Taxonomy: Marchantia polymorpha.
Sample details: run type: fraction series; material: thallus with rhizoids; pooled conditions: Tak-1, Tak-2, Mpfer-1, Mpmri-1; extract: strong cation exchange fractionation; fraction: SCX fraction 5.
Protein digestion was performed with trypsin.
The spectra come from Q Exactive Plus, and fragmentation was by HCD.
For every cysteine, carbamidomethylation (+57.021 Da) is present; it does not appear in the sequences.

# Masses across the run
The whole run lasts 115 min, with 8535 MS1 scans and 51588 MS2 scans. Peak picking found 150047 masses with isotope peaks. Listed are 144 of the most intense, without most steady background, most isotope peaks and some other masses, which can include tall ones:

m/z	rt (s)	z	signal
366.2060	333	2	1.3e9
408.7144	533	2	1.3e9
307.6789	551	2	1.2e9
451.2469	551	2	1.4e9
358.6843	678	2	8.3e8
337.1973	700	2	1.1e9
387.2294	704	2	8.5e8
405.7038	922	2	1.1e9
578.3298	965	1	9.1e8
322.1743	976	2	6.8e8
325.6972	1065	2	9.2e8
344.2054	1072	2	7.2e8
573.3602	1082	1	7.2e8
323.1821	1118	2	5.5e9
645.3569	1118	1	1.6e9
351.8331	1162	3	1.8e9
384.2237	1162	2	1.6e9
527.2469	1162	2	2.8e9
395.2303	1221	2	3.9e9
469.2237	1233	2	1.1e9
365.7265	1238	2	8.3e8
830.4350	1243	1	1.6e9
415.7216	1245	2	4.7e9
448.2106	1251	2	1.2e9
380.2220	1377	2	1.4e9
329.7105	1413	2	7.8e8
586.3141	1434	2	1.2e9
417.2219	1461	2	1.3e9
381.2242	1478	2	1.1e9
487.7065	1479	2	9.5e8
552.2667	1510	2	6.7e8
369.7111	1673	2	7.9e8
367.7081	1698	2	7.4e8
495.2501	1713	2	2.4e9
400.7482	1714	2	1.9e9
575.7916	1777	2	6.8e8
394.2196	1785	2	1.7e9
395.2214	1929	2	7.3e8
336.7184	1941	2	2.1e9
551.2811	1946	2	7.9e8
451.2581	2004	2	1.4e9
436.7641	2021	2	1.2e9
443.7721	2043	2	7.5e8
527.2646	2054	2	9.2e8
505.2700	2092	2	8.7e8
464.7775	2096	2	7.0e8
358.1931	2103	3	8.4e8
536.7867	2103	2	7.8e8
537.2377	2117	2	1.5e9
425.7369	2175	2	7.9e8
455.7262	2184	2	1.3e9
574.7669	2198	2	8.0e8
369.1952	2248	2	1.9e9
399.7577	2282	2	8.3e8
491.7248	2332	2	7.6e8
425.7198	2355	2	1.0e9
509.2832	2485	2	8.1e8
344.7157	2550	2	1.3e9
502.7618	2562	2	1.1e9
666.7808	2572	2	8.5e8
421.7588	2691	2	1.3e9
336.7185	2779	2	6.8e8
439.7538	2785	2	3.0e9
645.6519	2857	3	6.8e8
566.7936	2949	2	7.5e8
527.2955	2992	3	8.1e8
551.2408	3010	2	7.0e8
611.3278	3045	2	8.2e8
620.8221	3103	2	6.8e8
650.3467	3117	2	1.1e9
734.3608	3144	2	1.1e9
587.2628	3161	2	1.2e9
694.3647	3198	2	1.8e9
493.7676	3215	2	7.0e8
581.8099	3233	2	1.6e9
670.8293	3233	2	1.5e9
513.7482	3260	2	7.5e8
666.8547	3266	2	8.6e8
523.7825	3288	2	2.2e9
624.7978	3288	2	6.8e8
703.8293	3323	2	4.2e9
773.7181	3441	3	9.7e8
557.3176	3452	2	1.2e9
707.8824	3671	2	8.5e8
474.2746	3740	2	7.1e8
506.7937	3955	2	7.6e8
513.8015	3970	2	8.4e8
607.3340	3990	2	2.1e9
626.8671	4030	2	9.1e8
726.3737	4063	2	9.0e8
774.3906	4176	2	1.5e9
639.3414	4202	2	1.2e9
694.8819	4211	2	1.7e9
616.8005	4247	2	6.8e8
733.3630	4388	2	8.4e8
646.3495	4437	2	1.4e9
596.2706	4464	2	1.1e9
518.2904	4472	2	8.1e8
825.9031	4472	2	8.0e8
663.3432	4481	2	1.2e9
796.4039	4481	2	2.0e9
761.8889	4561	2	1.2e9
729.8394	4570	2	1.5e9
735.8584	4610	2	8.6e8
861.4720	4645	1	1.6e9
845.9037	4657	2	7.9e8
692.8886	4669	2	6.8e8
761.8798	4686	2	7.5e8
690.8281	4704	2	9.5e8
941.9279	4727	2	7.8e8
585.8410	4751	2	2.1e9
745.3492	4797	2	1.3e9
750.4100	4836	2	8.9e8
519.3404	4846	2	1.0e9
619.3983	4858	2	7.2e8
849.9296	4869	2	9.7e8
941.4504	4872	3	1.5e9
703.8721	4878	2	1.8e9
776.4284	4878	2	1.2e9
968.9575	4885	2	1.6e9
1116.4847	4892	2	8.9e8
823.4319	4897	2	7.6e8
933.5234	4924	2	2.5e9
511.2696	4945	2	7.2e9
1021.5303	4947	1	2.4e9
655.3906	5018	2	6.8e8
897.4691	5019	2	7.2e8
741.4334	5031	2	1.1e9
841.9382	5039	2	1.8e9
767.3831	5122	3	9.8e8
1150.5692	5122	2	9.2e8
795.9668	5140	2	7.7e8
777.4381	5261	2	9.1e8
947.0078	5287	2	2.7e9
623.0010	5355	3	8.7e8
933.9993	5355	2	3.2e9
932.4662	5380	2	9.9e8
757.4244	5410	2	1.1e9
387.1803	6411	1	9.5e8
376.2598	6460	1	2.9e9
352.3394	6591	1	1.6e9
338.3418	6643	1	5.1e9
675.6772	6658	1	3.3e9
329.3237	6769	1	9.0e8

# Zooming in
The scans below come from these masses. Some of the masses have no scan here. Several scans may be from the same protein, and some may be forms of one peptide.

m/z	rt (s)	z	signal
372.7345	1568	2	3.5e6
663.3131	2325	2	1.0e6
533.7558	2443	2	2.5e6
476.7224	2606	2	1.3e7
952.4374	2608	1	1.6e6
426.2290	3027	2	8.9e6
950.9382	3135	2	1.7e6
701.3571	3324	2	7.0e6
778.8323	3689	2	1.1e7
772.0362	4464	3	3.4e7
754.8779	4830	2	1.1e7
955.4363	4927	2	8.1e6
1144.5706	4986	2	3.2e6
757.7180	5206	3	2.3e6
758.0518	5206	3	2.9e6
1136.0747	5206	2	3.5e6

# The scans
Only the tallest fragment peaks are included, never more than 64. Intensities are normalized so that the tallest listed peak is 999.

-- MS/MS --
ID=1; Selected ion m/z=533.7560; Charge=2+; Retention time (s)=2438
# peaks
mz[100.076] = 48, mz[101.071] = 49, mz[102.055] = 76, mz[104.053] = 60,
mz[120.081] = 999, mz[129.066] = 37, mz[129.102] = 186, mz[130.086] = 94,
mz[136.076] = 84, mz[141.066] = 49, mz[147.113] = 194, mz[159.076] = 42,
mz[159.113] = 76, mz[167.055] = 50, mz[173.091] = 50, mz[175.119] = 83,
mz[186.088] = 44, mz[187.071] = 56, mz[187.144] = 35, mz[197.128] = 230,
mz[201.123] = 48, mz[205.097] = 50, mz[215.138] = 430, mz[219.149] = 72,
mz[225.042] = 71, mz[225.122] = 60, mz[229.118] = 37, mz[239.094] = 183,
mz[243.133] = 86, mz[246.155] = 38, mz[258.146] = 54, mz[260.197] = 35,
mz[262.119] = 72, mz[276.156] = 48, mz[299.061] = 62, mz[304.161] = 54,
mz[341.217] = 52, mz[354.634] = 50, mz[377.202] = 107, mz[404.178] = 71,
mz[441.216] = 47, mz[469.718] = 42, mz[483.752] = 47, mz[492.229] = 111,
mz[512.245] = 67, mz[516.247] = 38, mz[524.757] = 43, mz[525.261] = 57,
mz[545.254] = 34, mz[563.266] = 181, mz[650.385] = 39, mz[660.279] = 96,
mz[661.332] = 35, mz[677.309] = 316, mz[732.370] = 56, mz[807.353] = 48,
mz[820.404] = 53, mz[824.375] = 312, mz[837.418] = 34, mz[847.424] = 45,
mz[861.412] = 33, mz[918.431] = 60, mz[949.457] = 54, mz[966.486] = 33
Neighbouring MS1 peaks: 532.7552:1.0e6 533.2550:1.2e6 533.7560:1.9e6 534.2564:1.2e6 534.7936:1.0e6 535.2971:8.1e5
Proposed peptides:
1) ELFNADTEK | almost certain
Marked peaks: a1 at 102.055, imm(F) at 120.081, y1-H2O at 129.102, y1-NH3 at 130.086, y1 at 147.113, internal AD-CO at 159.076, internal NA at 186.088, internal AD at 187.071, a2 at 215.138, b2-H2O at 225.122, b2 at 243.133, y2-H2O at 258.146, internal FN at 262.119, y2 at 276.156, y3 at 377.202, y7-NH3^2+ at 404.178, y4 at 492.229, y5-H2O at 545.254, y5 at 563.266, y6-NH3 at 660.279, y6 at 677.309, y7-NH3 at 807.353, y7 at 824.375

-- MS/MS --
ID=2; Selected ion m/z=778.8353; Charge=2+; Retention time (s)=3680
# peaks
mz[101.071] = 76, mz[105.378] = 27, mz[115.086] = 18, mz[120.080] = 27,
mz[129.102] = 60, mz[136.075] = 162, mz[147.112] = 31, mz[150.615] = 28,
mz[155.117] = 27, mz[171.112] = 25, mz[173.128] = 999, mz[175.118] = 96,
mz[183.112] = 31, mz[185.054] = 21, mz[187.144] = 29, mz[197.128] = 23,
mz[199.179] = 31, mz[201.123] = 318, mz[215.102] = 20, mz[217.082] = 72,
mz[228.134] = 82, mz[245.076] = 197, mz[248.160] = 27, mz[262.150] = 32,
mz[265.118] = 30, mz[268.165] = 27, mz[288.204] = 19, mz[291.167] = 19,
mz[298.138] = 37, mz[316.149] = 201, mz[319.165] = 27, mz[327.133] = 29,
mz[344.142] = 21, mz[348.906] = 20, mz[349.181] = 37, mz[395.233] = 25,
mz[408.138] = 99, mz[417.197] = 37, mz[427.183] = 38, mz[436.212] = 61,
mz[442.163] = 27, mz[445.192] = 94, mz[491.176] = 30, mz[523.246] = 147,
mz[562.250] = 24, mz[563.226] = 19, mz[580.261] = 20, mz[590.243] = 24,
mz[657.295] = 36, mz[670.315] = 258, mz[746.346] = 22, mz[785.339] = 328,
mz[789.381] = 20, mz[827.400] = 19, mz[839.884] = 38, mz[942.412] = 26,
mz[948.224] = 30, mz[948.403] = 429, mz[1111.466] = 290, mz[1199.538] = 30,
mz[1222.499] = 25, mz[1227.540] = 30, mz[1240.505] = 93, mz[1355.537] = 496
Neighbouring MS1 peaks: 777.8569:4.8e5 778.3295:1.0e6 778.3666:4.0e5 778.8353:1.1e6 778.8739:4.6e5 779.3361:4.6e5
Proposed peptides:
1) TVDEYYDFSSSSR with an M+1 precursor | almost certain
Marked peaks: imm(F) at 120.080, imm(Y) at 136.075, a2 at 173.128, y1 at 175.118, b2-H2O at 183.112, b2 at 201.123, internal VD at 215.102, internal DE-CO at 217.082, internal DE at 245.076, y2 at 262.150, b3-H2O at 298.138, b3 at 316.149, internal YY at 327.133, internal VDE at 344.142, y3 at 349.181, internal DEY at 408.138, a4 at 417.197, b4-H2O at 427.183, y4 at 436.212, internal YYD at 442.163, b4 at 445.192, y5 at 523.246, b5-H2O at 590.243, y6 at 670.315, y7 at 785.339, y8 at 948.403, y9 at 1111.466, y10-H2O at 1222.499, y10 at 1240.505, y11 at 1355.537

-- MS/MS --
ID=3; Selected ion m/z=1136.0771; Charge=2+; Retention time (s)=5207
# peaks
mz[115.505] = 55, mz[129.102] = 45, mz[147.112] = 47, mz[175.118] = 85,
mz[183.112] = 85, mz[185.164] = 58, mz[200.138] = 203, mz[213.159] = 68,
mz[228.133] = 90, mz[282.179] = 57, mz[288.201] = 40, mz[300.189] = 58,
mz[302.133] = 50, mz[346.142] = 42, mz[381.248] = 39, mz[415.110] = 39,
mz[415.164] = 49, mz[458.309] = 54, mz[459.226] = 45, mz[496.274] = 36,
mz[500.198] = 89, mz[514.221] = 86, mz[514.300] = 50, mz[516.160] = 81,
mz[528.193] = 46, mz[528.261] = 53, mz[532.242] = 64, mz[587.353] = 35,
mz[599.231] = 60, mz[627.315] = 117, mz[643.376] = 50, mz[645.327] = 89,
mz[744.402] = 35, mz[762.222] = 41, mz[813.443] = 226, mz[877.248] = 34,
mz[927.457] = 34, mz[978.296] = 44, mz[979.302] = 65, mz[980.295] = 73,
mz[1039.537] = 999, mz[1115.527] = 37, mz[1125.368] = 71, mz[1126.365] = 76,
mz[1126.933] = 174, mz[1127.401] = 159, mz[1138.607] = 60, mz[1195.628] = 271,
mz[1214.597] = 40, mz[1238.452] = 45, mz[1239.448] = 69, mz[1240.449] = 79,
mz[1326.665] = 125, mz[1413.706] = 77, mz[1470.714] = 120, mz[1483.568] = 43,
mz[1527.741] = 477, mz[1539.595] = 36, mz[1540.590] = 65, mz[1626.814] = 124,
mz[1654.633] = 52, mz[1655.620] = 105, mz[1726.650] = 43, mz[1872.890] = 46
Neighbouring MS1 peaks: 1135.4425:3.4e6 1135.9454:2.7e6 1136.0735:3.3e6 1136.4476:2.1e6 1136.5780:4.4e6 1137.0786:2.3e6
Proposed peptides:
1) LVSVDMVGGSMGVPEPEEAVIR | almost certain
Marked peaks: y1 at 175.118, a2 at 185.164, b2 at 213.159, b3-H2O at 282.179, y2 at 288.201, b3 at 300.189, internal SVD at 302.133, internal VDM at 346.142, b4-H2O at 381.248, y4 at 458.309, b5-H2O at 496.274, y5 at 587.353, b6-H2O at 627.315, b6 at 645.327, b7 at 744.402, y7 at 813.443, b10-H2O at 927.457, y9 at 1039.537, b12-H2O at 1115.527, y10 at 1138.607, y11 at 1195.628, b13-H2O at 1214.597, y12 at 1326.665, y13 at 1413.706, y14 at 1470.714, y15 at 1527.741, y16 at 1626.814, y18 at 1872.890

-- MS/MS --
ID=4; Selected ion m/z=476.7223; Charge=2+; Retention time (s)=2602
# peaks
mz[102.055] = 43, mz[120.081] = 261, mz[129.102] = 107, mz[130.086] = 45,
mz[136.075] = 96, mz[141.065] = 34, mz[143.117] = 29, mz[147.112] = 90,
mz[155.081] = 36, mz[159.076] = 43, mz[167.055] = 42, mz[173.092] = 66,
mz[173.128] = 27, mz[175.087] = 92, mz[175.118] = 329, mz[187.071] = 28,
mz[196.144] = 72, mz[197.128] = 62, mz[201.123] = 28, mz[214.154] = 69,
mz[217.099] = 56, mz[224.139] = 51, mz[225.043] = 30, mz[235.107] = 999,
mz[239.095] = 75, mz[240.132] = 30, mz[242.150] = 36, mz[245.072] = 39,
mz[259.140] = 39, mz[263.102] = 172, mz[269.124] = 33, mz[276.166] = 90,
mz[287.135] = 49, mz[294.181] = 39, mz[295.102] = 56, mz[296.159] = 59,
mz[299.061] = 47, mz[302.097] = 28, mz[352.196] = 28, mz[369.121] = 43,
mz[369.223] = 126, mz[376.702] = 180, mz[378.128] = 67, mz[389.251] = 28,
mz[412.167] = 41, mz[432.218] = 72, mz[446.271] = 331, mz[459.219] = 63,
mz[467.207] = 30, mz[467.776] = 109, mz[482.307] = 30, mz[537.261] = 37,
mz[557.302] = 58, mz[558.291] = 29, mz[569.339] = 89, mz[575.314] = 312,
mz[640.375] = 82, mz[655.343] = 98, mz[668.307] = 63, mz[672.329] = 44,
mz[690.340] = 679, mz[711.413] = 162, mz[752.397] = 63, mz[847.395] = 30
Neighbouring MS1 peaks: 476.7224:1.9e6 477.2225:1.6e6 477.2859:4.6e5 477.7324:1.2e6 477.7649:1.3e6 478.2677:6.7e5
Proposed peptides:
1) DFDEGITR | almost certain
Marked peaks: imm(E) at 102.055, imm(F) at 120.081, internal EG-CO at 159.076, y1 at 175.118, internal EG at 187.071, a2 at 235.107, y2-NH3 at 259.140, b2 at 263.102, y2 at 276.166, internal DEG at 302.097, b3 at 378.128, y3 at 389.251, y4 at 446.271, y5-H2O at 557.302, y5-NH3 at 558.291, y5 at 575.314, y6-H2O at 672.329, y6 at 690.340

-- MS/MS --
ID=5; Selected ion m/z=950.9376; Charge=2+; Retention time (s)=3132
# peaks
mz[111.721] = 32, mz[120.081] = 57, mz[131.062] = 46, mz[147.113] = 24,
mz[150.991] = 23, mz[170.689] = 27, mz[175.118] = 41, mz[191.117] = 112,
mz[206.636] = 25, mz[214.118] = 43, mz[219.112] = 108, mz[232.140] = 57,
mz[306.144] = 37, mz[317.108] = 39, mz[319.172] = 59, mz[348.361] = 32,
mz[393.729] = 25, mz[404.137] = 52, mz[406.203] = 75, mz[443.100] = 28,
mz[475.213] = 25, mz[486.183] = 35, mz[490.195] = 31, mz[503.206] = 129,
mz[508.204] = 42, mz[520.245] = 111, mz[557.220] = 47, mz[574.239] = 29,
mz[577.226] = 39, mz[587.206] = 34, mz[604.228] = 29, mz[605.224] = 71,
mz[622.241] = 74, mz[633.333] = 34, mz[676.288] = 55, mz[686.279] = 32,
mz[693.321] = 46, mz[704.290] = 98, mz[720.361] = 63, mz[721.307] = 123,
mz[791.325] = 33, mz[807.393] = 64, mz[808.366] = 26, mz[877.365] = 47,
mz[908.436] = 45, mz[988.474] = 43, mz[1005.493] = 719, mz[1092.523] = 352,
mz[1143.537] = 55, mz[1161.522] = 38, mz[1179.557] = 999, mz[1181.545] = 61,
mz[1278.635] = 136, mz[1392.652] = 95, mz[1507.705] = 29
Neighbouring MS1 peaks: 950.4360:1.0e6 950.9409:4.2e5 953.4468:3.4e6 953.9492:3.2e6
Proposed peptides:
1) AFSSDNVSSPTSSLNSSGR with an M+1 precursor | almost certain
Marked peaks: imm(F) at 120.081, y1 at 175.118, a2 at 191.117, internal NV at 214.118, b2 at 219.112, y2 at 232.140, b3 at 306.144, internal SDN at 317.108, y3 at 319.172, internal SSDN at 404.137, y4 at 406.203, b5-H2O at 490.195, b5 at 508.204, y5 at 520.245, b6-H2O at 604.228, b6-NH3 at 605.224, b6 at 622.241, y6 at 633.333, a7 at 693.321, b7-NH3 at 704.290, y7 at 720.361, b7 at 721.307, b8-NH3 at 791.325, y8 at 807.393, b9-H2O at 877.365, y9 at 908.436, y10-NH3 at 988.474, y10 at 1005.493, y11 at 1092.523, y12 at 1179.557, y13 at 1278.635, y14 at 1392.652, y15 at 1507.705

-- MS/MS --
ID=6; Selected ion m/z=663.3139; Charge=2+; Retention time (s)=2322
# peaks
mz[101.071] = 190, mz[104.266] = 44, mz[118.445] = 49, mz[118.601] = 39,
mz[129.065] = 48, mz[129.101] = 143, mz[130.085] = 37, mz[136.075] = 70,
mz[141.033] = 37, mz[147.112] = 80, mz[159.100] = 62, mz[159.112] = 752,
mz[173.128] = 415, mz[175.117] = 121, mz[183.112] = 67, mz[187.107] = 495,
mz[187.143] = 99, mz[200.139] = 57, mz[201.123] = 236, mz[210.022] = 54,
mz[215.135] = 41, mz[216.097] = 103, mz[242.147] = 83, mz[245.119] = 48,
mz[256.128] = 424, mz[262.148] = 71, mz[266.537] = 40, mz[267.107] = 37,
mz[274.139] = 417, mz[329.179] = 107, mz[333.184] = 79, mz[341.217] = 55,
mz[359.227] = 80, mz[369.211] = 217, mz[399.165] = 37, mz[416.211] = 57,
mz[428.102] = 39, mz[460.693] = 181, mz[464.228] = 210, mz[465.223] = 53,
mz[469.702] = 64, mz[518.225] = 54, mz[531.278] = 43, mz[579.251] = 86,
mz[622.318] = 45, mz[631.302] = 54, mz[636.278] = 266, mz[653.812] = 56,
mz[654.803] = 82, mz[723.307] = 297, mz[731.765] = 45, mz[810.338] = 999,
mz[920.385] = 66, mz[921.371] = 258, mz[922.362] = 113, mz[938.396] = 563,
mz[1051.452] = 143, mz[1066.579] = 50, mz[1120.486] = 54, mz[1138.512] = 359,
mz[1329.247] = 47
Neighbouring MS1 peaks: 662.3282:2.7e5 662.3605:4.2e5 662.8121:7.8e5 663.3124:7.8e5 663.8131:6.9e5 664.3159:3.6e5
Proposed peptides:
1) SVSLQSSGDMASR with an M+1 precursor | almost certain
Marked peaks: imm(Q) at 101.071, a2 at 159.112, internal SL-CO at 173.128, y1 at 175.117, internal SL-H2O at 183.112, b2 at 187.107, internal SL at 201.123, internal QS at 216.097, internal LQ at 242.147, b3-H2O at 256.128, y2 at 262.148, b3 at 274.139, internal SLQ at 329.179, y3 at 333.184, b4-H2O at 369.211, internal SLQS at 416.211, y9-H2O^2+ at 460.693, y4 at 464.228, y9^2+ at 469.702, y5 at 579.251, y6 at 636.278, y7 at 723.307, y8 at 810.338, y9-H2O at 920.385, y9-NH3 at 921.371, y9 at 938.396, y11 at 1138.512

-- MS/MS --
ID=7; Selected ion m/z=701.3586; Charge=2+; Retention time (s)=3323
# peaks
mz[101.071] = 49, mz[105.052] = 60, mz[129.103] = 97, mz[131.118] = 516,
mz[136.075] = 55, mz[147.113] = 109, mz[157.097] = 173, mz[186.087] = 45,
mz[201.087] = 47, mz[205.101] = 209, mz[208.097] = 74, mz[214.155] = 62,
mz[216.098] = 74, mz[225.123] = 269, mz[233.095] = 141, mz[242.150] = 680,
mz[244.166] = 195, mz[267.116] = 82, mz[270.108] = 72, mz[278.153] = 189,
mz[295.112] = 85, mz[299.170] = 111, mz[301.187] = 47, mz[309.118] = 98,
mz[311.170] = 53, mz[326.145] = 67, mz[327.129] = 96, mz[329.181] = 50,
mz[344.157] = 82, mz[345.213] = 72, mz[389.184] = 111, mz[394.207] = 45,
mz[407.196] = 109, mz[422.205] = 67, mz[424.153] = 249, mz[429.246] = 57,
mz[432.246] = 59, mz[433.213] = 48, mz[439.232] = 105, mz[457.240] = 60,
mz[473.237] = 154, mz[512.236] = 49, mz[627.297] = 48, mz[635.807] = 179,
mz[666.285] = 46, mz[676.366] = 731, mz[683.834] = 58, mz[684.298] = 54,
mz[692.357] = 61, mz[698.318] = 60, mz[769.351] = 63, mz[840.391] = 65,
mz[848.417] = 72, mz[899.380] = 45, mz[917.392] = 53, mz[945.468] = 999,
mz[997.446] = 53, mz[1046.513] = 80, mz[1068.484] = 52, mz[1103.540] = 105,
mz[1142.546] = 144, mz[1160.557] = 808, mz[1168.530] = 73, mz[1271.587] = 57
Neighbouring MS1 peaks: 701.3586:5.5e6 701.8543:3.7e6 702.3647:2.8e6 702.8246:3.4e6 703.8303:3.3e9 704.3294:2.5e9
Proposed peptides:
1) LQGGTPGDPFSTPK | highly likely
Marked peaks: imm(Q) at 101.071, y1-H2O at 129.103, y1 at 147.113, internal QG at 186.087, a2 at 214.155, internal GGT at 216.098, b2-NH3 at 225.123, b2 at 242.150, y2 at 244.166, internal PGD at 270.108, b3 at 299.170, internal QGGT at 344.157, y3 at 345.213, a5 at 429.246, y4 at 432.246, b5-H2O at 439.232, b5 at 457.240, y9^2+ at 473.237, y13-H2O^2+ at 635.807, y6 at 676.366, y8 at 848.417, y9 at 945.468, y10 at 1046.513, y11 at 1103.540, y12-H2O at 1142.546, y12 at 1160.557, y13-NH3 at 1271.587
Further peaks fit a co-eluting peptide: TMAEQAAWDYSK [z=2] - b2 at 233.095, y4 at 512.236, y5 at 698.318, y6 at 769.351, y7 at 840.391, y10 at 1168.530

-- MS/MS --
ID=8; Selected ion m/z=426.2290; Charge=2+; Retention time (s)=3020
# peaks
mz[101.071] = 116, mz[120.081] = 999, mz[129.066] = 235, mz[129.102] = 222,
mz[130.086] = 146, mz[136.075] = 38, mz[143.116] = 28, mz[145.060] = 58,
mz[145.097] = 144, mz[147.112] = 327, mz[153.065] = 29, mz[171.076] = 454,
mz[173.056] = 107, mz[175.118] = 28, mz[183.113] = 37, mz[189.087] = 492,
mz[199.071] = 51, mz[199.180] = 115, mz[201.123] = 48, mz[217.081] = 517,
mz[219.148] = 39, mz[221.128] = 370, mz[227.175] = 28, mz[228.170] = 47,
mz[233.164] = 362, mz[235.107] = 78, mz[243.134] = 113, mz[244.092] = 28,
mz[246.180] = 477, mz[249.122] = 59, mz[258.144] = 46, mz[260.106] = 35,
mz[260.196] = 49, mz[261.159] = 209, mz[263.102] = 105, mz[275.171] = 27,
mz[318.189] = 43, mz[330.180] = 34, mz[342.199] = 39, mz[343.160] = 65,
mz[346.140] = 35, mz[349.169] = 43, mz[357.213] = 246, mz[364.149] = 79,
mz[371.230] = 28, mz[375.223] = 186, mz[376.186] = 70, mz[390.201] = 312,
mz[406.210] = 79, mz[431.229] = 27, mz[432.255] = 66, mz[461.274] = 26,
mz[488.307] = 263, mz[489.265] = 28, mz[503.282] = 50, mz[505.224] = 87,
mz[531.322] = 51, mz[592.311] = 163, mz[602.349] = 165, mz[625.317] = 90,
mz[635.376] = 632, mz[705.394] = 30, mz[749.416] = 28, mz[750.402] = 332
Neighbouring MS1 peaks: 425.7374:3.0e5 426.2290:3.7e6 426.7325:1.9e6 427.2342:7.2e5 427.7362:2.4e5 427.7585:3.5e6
Proposed peptides:
1) TDFIEVK | almost certain
Marked peaks: imm(F) at 120.081, y1-H2O at 129.102, y1-NH3 at 130.086, y1 at 147.112, a2 at 189.087, b2-H2O at 199.071, b2 at 217.081, y2-H2O at 228.170, internal FI-CO at 233.164, internal DF-CO at 235.107, internal IE at 243.134, y2 at 246.180, internal FI at 261.159, internal DF at 263.102, y5^2+ at 318.189, internal IEV at 342.199, b3-H2O at 346.140, y3-H2O at 357.213, b3 at 364.149, y3 at 375.223, internal DFI at 376.186, internal FIE at 390.201, y4 at 488.307, internal DFIE at 505.224, y5 at 635.376, y6 at 750.402

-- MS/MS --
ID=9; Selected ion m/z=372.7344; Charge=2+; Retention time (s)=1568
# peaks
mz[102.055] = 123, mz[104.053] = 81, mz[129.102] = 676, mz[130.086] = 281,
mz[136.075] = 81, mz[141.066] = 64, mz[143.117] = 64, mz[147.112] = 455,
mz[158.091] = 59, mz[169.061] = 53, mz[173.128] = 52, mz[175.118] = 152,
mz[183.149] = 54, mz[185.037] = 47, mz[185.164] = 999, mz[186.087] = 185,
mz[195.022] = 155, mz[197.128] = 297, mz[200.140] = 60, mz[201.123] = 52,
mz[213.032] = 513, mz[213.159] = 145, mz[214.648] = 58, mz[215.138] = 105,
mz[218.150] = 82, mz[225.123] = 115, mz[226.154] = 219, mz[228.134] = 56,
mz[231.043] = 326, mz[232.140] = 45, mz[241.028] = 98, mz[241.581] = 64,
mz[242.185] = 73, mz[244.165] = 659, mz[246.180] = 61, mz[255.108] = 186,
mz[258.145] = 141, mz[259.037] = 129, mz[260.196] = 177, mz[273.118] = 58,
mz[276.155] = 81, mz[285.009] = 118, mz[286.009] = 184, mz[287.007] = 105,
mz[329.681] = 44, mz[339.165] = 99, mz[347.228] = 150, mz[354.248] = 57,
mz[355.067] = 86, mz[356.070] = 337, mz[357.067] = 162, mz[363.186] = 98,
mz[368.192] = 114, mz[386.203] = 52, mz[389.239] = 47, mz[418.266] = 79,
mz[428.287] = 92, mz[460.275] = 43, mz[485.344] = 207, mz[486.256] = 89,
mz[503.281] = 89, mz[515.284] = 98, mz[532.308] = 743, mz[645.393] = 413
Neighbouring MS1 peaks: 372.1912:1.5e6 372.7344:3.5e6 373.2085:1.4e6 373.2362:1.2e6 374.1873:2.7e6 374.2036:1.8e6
Proposed peptides:
1) VINASLK | almost certain
Marked peaks: y1-H2O at 129.102, y1-NH3 at 130.086, y1 at 147.112, a2 at 185.164, y4-NH3^2+ at 201.123, b2 at 213.159, y2-H2O at 242.185, internal NAS-H2O at 255.108, y5-NH3^2+ at 258.145, y2 at 260.196, internal NAS at 273.118, y3 at 347.228, internal INAS at 386.203, y4 at 418.266, y5-NH3 at 515.284, y5 at 532.308, y6 at 645.393

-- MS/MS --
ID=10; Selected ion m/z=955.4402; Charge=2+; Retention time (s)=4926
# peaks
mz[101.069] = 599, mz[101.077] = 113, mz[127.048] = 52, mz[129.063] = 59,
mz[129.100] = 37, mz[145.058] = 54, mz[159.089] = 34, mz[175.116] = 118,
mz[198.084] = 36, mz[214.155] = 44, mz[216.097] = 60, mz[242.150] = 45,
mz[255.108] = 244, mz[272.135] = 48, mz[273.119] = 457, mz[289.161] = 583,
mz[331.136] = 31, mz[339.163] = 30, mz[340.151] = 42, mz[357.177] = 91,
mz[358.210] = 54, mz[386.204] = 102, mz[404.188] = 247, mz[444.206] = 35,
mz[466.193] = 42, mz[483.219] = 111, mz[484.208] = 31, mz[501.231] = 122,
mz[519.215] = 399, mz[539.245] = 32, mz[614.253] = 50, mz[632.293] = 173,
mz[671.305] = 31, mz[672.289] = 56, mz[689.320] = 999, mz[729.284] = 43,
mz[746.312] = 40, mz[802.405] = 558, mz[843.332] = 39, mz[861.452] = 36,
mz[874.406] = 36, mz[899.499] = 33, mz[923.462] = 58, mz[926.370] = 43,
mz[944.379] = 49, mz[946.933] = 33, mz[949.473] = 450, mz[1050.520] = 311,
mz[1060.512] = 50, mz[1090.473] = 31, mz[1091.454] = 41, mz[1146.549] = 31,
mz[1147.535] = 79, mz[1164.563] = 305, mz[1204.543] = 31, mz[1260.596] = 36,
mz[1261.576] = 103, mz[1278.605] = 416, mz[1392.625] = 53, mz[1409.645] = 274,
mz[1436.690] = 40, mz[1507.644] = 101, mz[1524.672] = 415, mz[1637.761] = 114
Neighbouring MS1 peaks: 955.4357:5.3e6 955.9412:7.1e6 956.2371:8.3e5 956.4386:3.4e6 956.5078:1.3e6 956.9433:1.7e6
Proposed peptides:
1) GSQLDMNNTFLGLDDNR | almost certain
Marked peaks: imm(Q) at 101.069, b2-H2O at 127.048, b2 at 145.058, internal QL-CO at 214.155, internal SQ at 216.097, internal QL at 242.150, b3-H2O at 255.108, y2-NH3 at 272.135, b3 at 273.119, y2 at 289.161, internal QLD at 357.177, a4 at 358.210, b4 at 386.204, y3 at 404.188, internal SQLD at 444.206, b5-H2O at 483.219, b5-NH3 at 484.208, b5 at 501.231, y4 at 519.215, y5 at 632.293, y6-H2O at 671.305, y6-NH3 at 672.289, y6 at 689.320, b7-NH3 at 729.284, b7 at 746.312, y7 at 802.405, b8-NH3 at 843.332, y15-H2O^2+ at 874.406, b9-NH3 at 944.379, parent-NH3^2+ at 946.933, y8 at 949.473, y9 at 1050.520, b10-NH3 at 1091.454, y10-H2O at 1146.549, y10-NH3 at 1147.535, y10 at 1164.563, y11-H2O at 1260.596, y11 at 1278.605, y12-NH3 at 1392.625, y12 at 1409.645, y13-NH3 at 1507.644, y13 at 1524.672, y14 at 1637.761

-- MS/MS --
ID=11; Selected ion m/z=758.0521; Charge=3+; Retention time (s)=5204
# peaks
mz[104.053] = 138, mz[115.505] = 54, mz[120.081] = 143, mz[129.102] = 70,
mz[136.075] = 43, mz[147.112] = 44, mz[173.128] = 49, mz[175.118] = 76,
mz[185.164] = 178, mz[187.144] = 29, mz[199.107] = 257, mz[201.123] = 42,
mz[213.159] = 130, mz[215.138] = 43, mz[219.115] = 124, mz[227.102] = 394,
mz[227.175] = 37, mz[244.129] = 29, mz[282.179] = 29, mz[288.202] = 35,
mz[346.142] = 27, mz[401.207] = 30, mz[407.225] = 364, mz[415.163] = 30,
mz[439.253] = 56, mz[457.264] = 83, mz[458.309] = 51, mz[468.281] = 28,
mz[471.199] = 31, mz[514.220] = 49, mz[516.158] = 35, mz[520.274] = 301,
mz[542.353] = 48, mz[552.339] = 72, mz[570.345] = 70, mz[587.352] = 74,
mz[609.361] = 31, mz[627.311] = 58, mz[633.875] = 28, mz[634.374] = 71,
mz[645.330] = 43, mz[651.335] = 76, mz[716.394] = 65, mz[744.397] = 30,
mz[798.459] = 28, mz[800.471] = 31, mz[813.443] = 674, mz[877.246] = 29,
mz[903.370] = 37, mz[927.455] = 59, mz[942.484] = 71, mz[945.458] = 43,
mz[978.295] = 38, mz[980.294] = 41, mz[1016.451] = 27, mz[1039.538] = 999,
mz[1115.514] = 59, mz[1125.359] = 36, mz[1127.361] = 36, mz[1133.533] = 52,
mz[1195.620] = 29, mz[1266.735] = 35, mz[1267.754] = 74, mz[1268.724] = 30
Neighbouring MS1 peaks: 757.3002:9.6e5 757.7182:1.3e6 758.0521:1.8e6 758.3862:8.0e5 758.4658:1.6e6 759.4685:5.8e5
Proposed peptides:
1) LVSVDMVGGSMGVPEPEEAVIR with an M+1 precursor | almost certain
Marked peaks: imm(M) at 104.053, y1 at 175.118, a2 at 185.164, internal PE-CO at 199.107, b2 at 213.159, internal PE at 227.102, b3-H2O at 282.179, y2 at 288.202, internal VDM at 346.142, y7^2+ at 407.225, y4 at 458.309, y9^2+ at 520.274, y5 at 587.352, b6-H2O at 627.311, b6 at 645.330, y6 at 716.394, b7 at 744.397, y7 at 813.443, b10-H2O at 927.455, y8 at 942.484, b10 at 945.458, y9 at 1039.538, b12-H2O at 1115.514, b12 at 1133.533, y11 at 1195.620

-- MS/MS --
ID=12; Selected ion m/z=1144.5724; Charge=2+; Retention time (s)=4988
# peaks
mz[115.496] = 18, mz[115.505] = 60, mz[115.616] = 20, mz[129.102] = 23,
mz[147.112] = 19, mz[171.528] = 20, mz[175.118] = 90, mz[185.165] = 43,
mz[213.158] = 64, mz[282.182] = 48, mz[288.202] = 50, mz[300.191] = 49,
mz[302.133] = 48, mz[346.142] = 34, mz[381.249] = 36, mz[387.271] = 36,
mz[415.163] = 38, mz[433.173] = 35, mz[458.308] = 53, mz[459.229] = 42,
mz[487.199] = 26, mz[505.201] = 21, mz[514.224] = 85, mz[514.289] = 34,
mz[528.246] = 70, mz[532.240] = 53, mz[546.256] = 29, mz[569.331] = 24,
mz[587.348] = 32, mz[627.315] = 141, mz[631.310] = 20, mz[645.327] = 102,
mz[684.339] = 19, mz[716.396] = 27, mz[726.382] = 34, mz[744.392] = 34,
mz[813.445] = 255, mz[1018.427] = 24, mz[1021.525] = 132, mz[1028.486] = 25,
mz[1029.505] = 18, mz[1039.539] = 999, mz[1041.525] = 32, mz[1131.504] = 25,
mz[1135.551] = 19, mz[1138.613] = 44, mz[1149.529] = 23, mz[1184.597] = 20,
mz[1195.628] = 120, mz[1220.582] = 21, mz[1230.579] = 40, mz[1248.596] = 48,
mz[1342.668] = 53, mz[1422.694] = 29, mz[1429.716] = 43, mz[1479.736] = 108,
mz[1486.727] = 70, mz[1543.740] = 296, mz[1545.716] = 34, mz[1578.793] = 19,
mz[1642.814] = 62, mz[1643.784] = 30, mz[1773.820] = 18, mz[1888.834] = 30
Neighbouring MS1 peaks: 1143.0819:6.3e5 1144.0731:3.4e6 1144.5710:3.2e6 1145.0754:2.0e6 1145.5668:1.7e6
Proposed peptides:
1) LVSVDMVGGSM[Oxidation]GVPEPEEAVIR with an M+1 precursor | almost certain
Marked peaks: y1 at 175.118, a2 at 185.165, b2 at 213.158, b3-H2O at 282.182, y2 at 288.202, b3 at 300.191, internal SVD at 302.133, internal VDM at 346.142, b4-H2O at 381.249, y3 at 387.271, internal SVDM at 433.173, y4 at 458.308, b5 at 514.289, y5-H2O at 569.331, y5 at 587.348, b6-H2O at 627.315, b6 at 645.327, y6 at 716.396, b7-H2O at 726.382, b7 at 744.392, y7 at 813.445, y9-H2O at 1021.525, y9 at 1039.539, b12-H2O at 1131.504, parent-NH3^2+ at 1135.551, y10 at 1138.613, b12 at 1149.529, b13-CH4SO at 1184.597, y11 at 1195.628, b13-H2O at 1230.579, b13 at 1248.596, y12 at 1342.668, y13 at 1429.716, y15-CH4SO at 1479.736, y14 at 1486.727, y15 at 1543.740, y16 at 1642.814

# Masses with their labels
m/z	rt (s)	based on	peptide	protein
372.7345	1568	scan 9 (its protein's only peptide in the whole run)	VINASLK	NPH3 domain-containing protein (A0A176VVR2) (rests on one peptide)
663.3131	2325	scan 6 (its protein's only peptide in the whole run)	SVSLQSSGDMASR with an M+1 precursor	C2 NT-type domain-containing protein (A0AAF6B926) (rests on one peptide)
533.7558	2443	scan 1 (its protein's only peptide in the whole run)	ELFNADTEK	C2 NT-type domain-containing protein (A0AAF6B926) (rests on one peptide)
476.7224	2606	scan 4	DFDEGITR	AB hydrolase-1 domain-containing protein (A0AAF6BW13)
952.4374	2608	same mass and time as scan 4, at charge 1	DFDEGITR	AB hydrolase-1 domain-containing protein (A0AAF6BW13)
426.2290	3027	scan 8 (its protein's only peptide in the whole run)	TDFIEVK	Ubiquitin-conjugating enzyme E2C-binding protein (A0A176W8R7) (rests on one peptide)
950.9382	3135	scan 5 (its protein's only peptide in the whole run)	AFSSDNVSSPTSSLNSSGR with an M+1 precursor	C2 NT-type domain-containing protein (A0AAF6B926) (rests on one peptide)
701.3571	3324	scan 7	LQGGTPGDPFSTPK	Uncharacterized protein (A0A176WQE4)
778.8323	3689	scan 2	TVDEYYDFSSSSR with an M+1 precursor	AB hydrolase-1 domain-containing protein (A0AAF6BW13)
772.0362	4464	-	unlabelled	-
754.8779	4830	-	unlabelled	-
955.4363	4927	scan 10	GSQLDMNNTFLGLDDNR	Uncharacterized protein (A0A176WQE4)
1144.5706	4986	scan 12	LVSVDMVGGSM[Oxidation]GVPEPEEAVIR with an M+1 precursor	AB hydrolase-1 domain-containing protein (A0AAF6BW13)
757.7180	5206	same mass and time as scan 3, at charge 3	LVSVDMVGGSMGVPEPEEAVIR	AB hydrolase-1 domain-containing protein (A0AAF6BW13)
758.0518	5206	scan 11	LVSVDMVGGSMGVPEPEEAVIR with an M+1 precursor	AB hydrolase-1 domain-containing protein (A0AAF6BW13)
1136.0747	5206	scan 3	LVSVDMVGGSMGVPEPEEAVIR	AB hydrolase-1 domain-containing protein (A0AAF6BW13)

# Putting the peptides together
- Scans 1, 5 and 6: 3 peptides of C2 NT-type domain-containing protein (Mp_4g12160, A0AAF6B926). These scans cover residues 231-249, 660-672 and 851-859 of its 1175 residues.
- Scans 2, 3, 4, 11 and 12: 3 peptides of AB hydrolase-1 domain-containing protein (Mp_7g04290, A0AAF6BW13). These scans cover residues 386-393, 400-412 and 507-528 of its 528 residues.
- Scans 7 and 10: 2 peptides of Uncharacterized protein (AXG93_3253s1090, A0A176WQE4). These scans cover residues 293-306 and 367-383 of its 623 residues.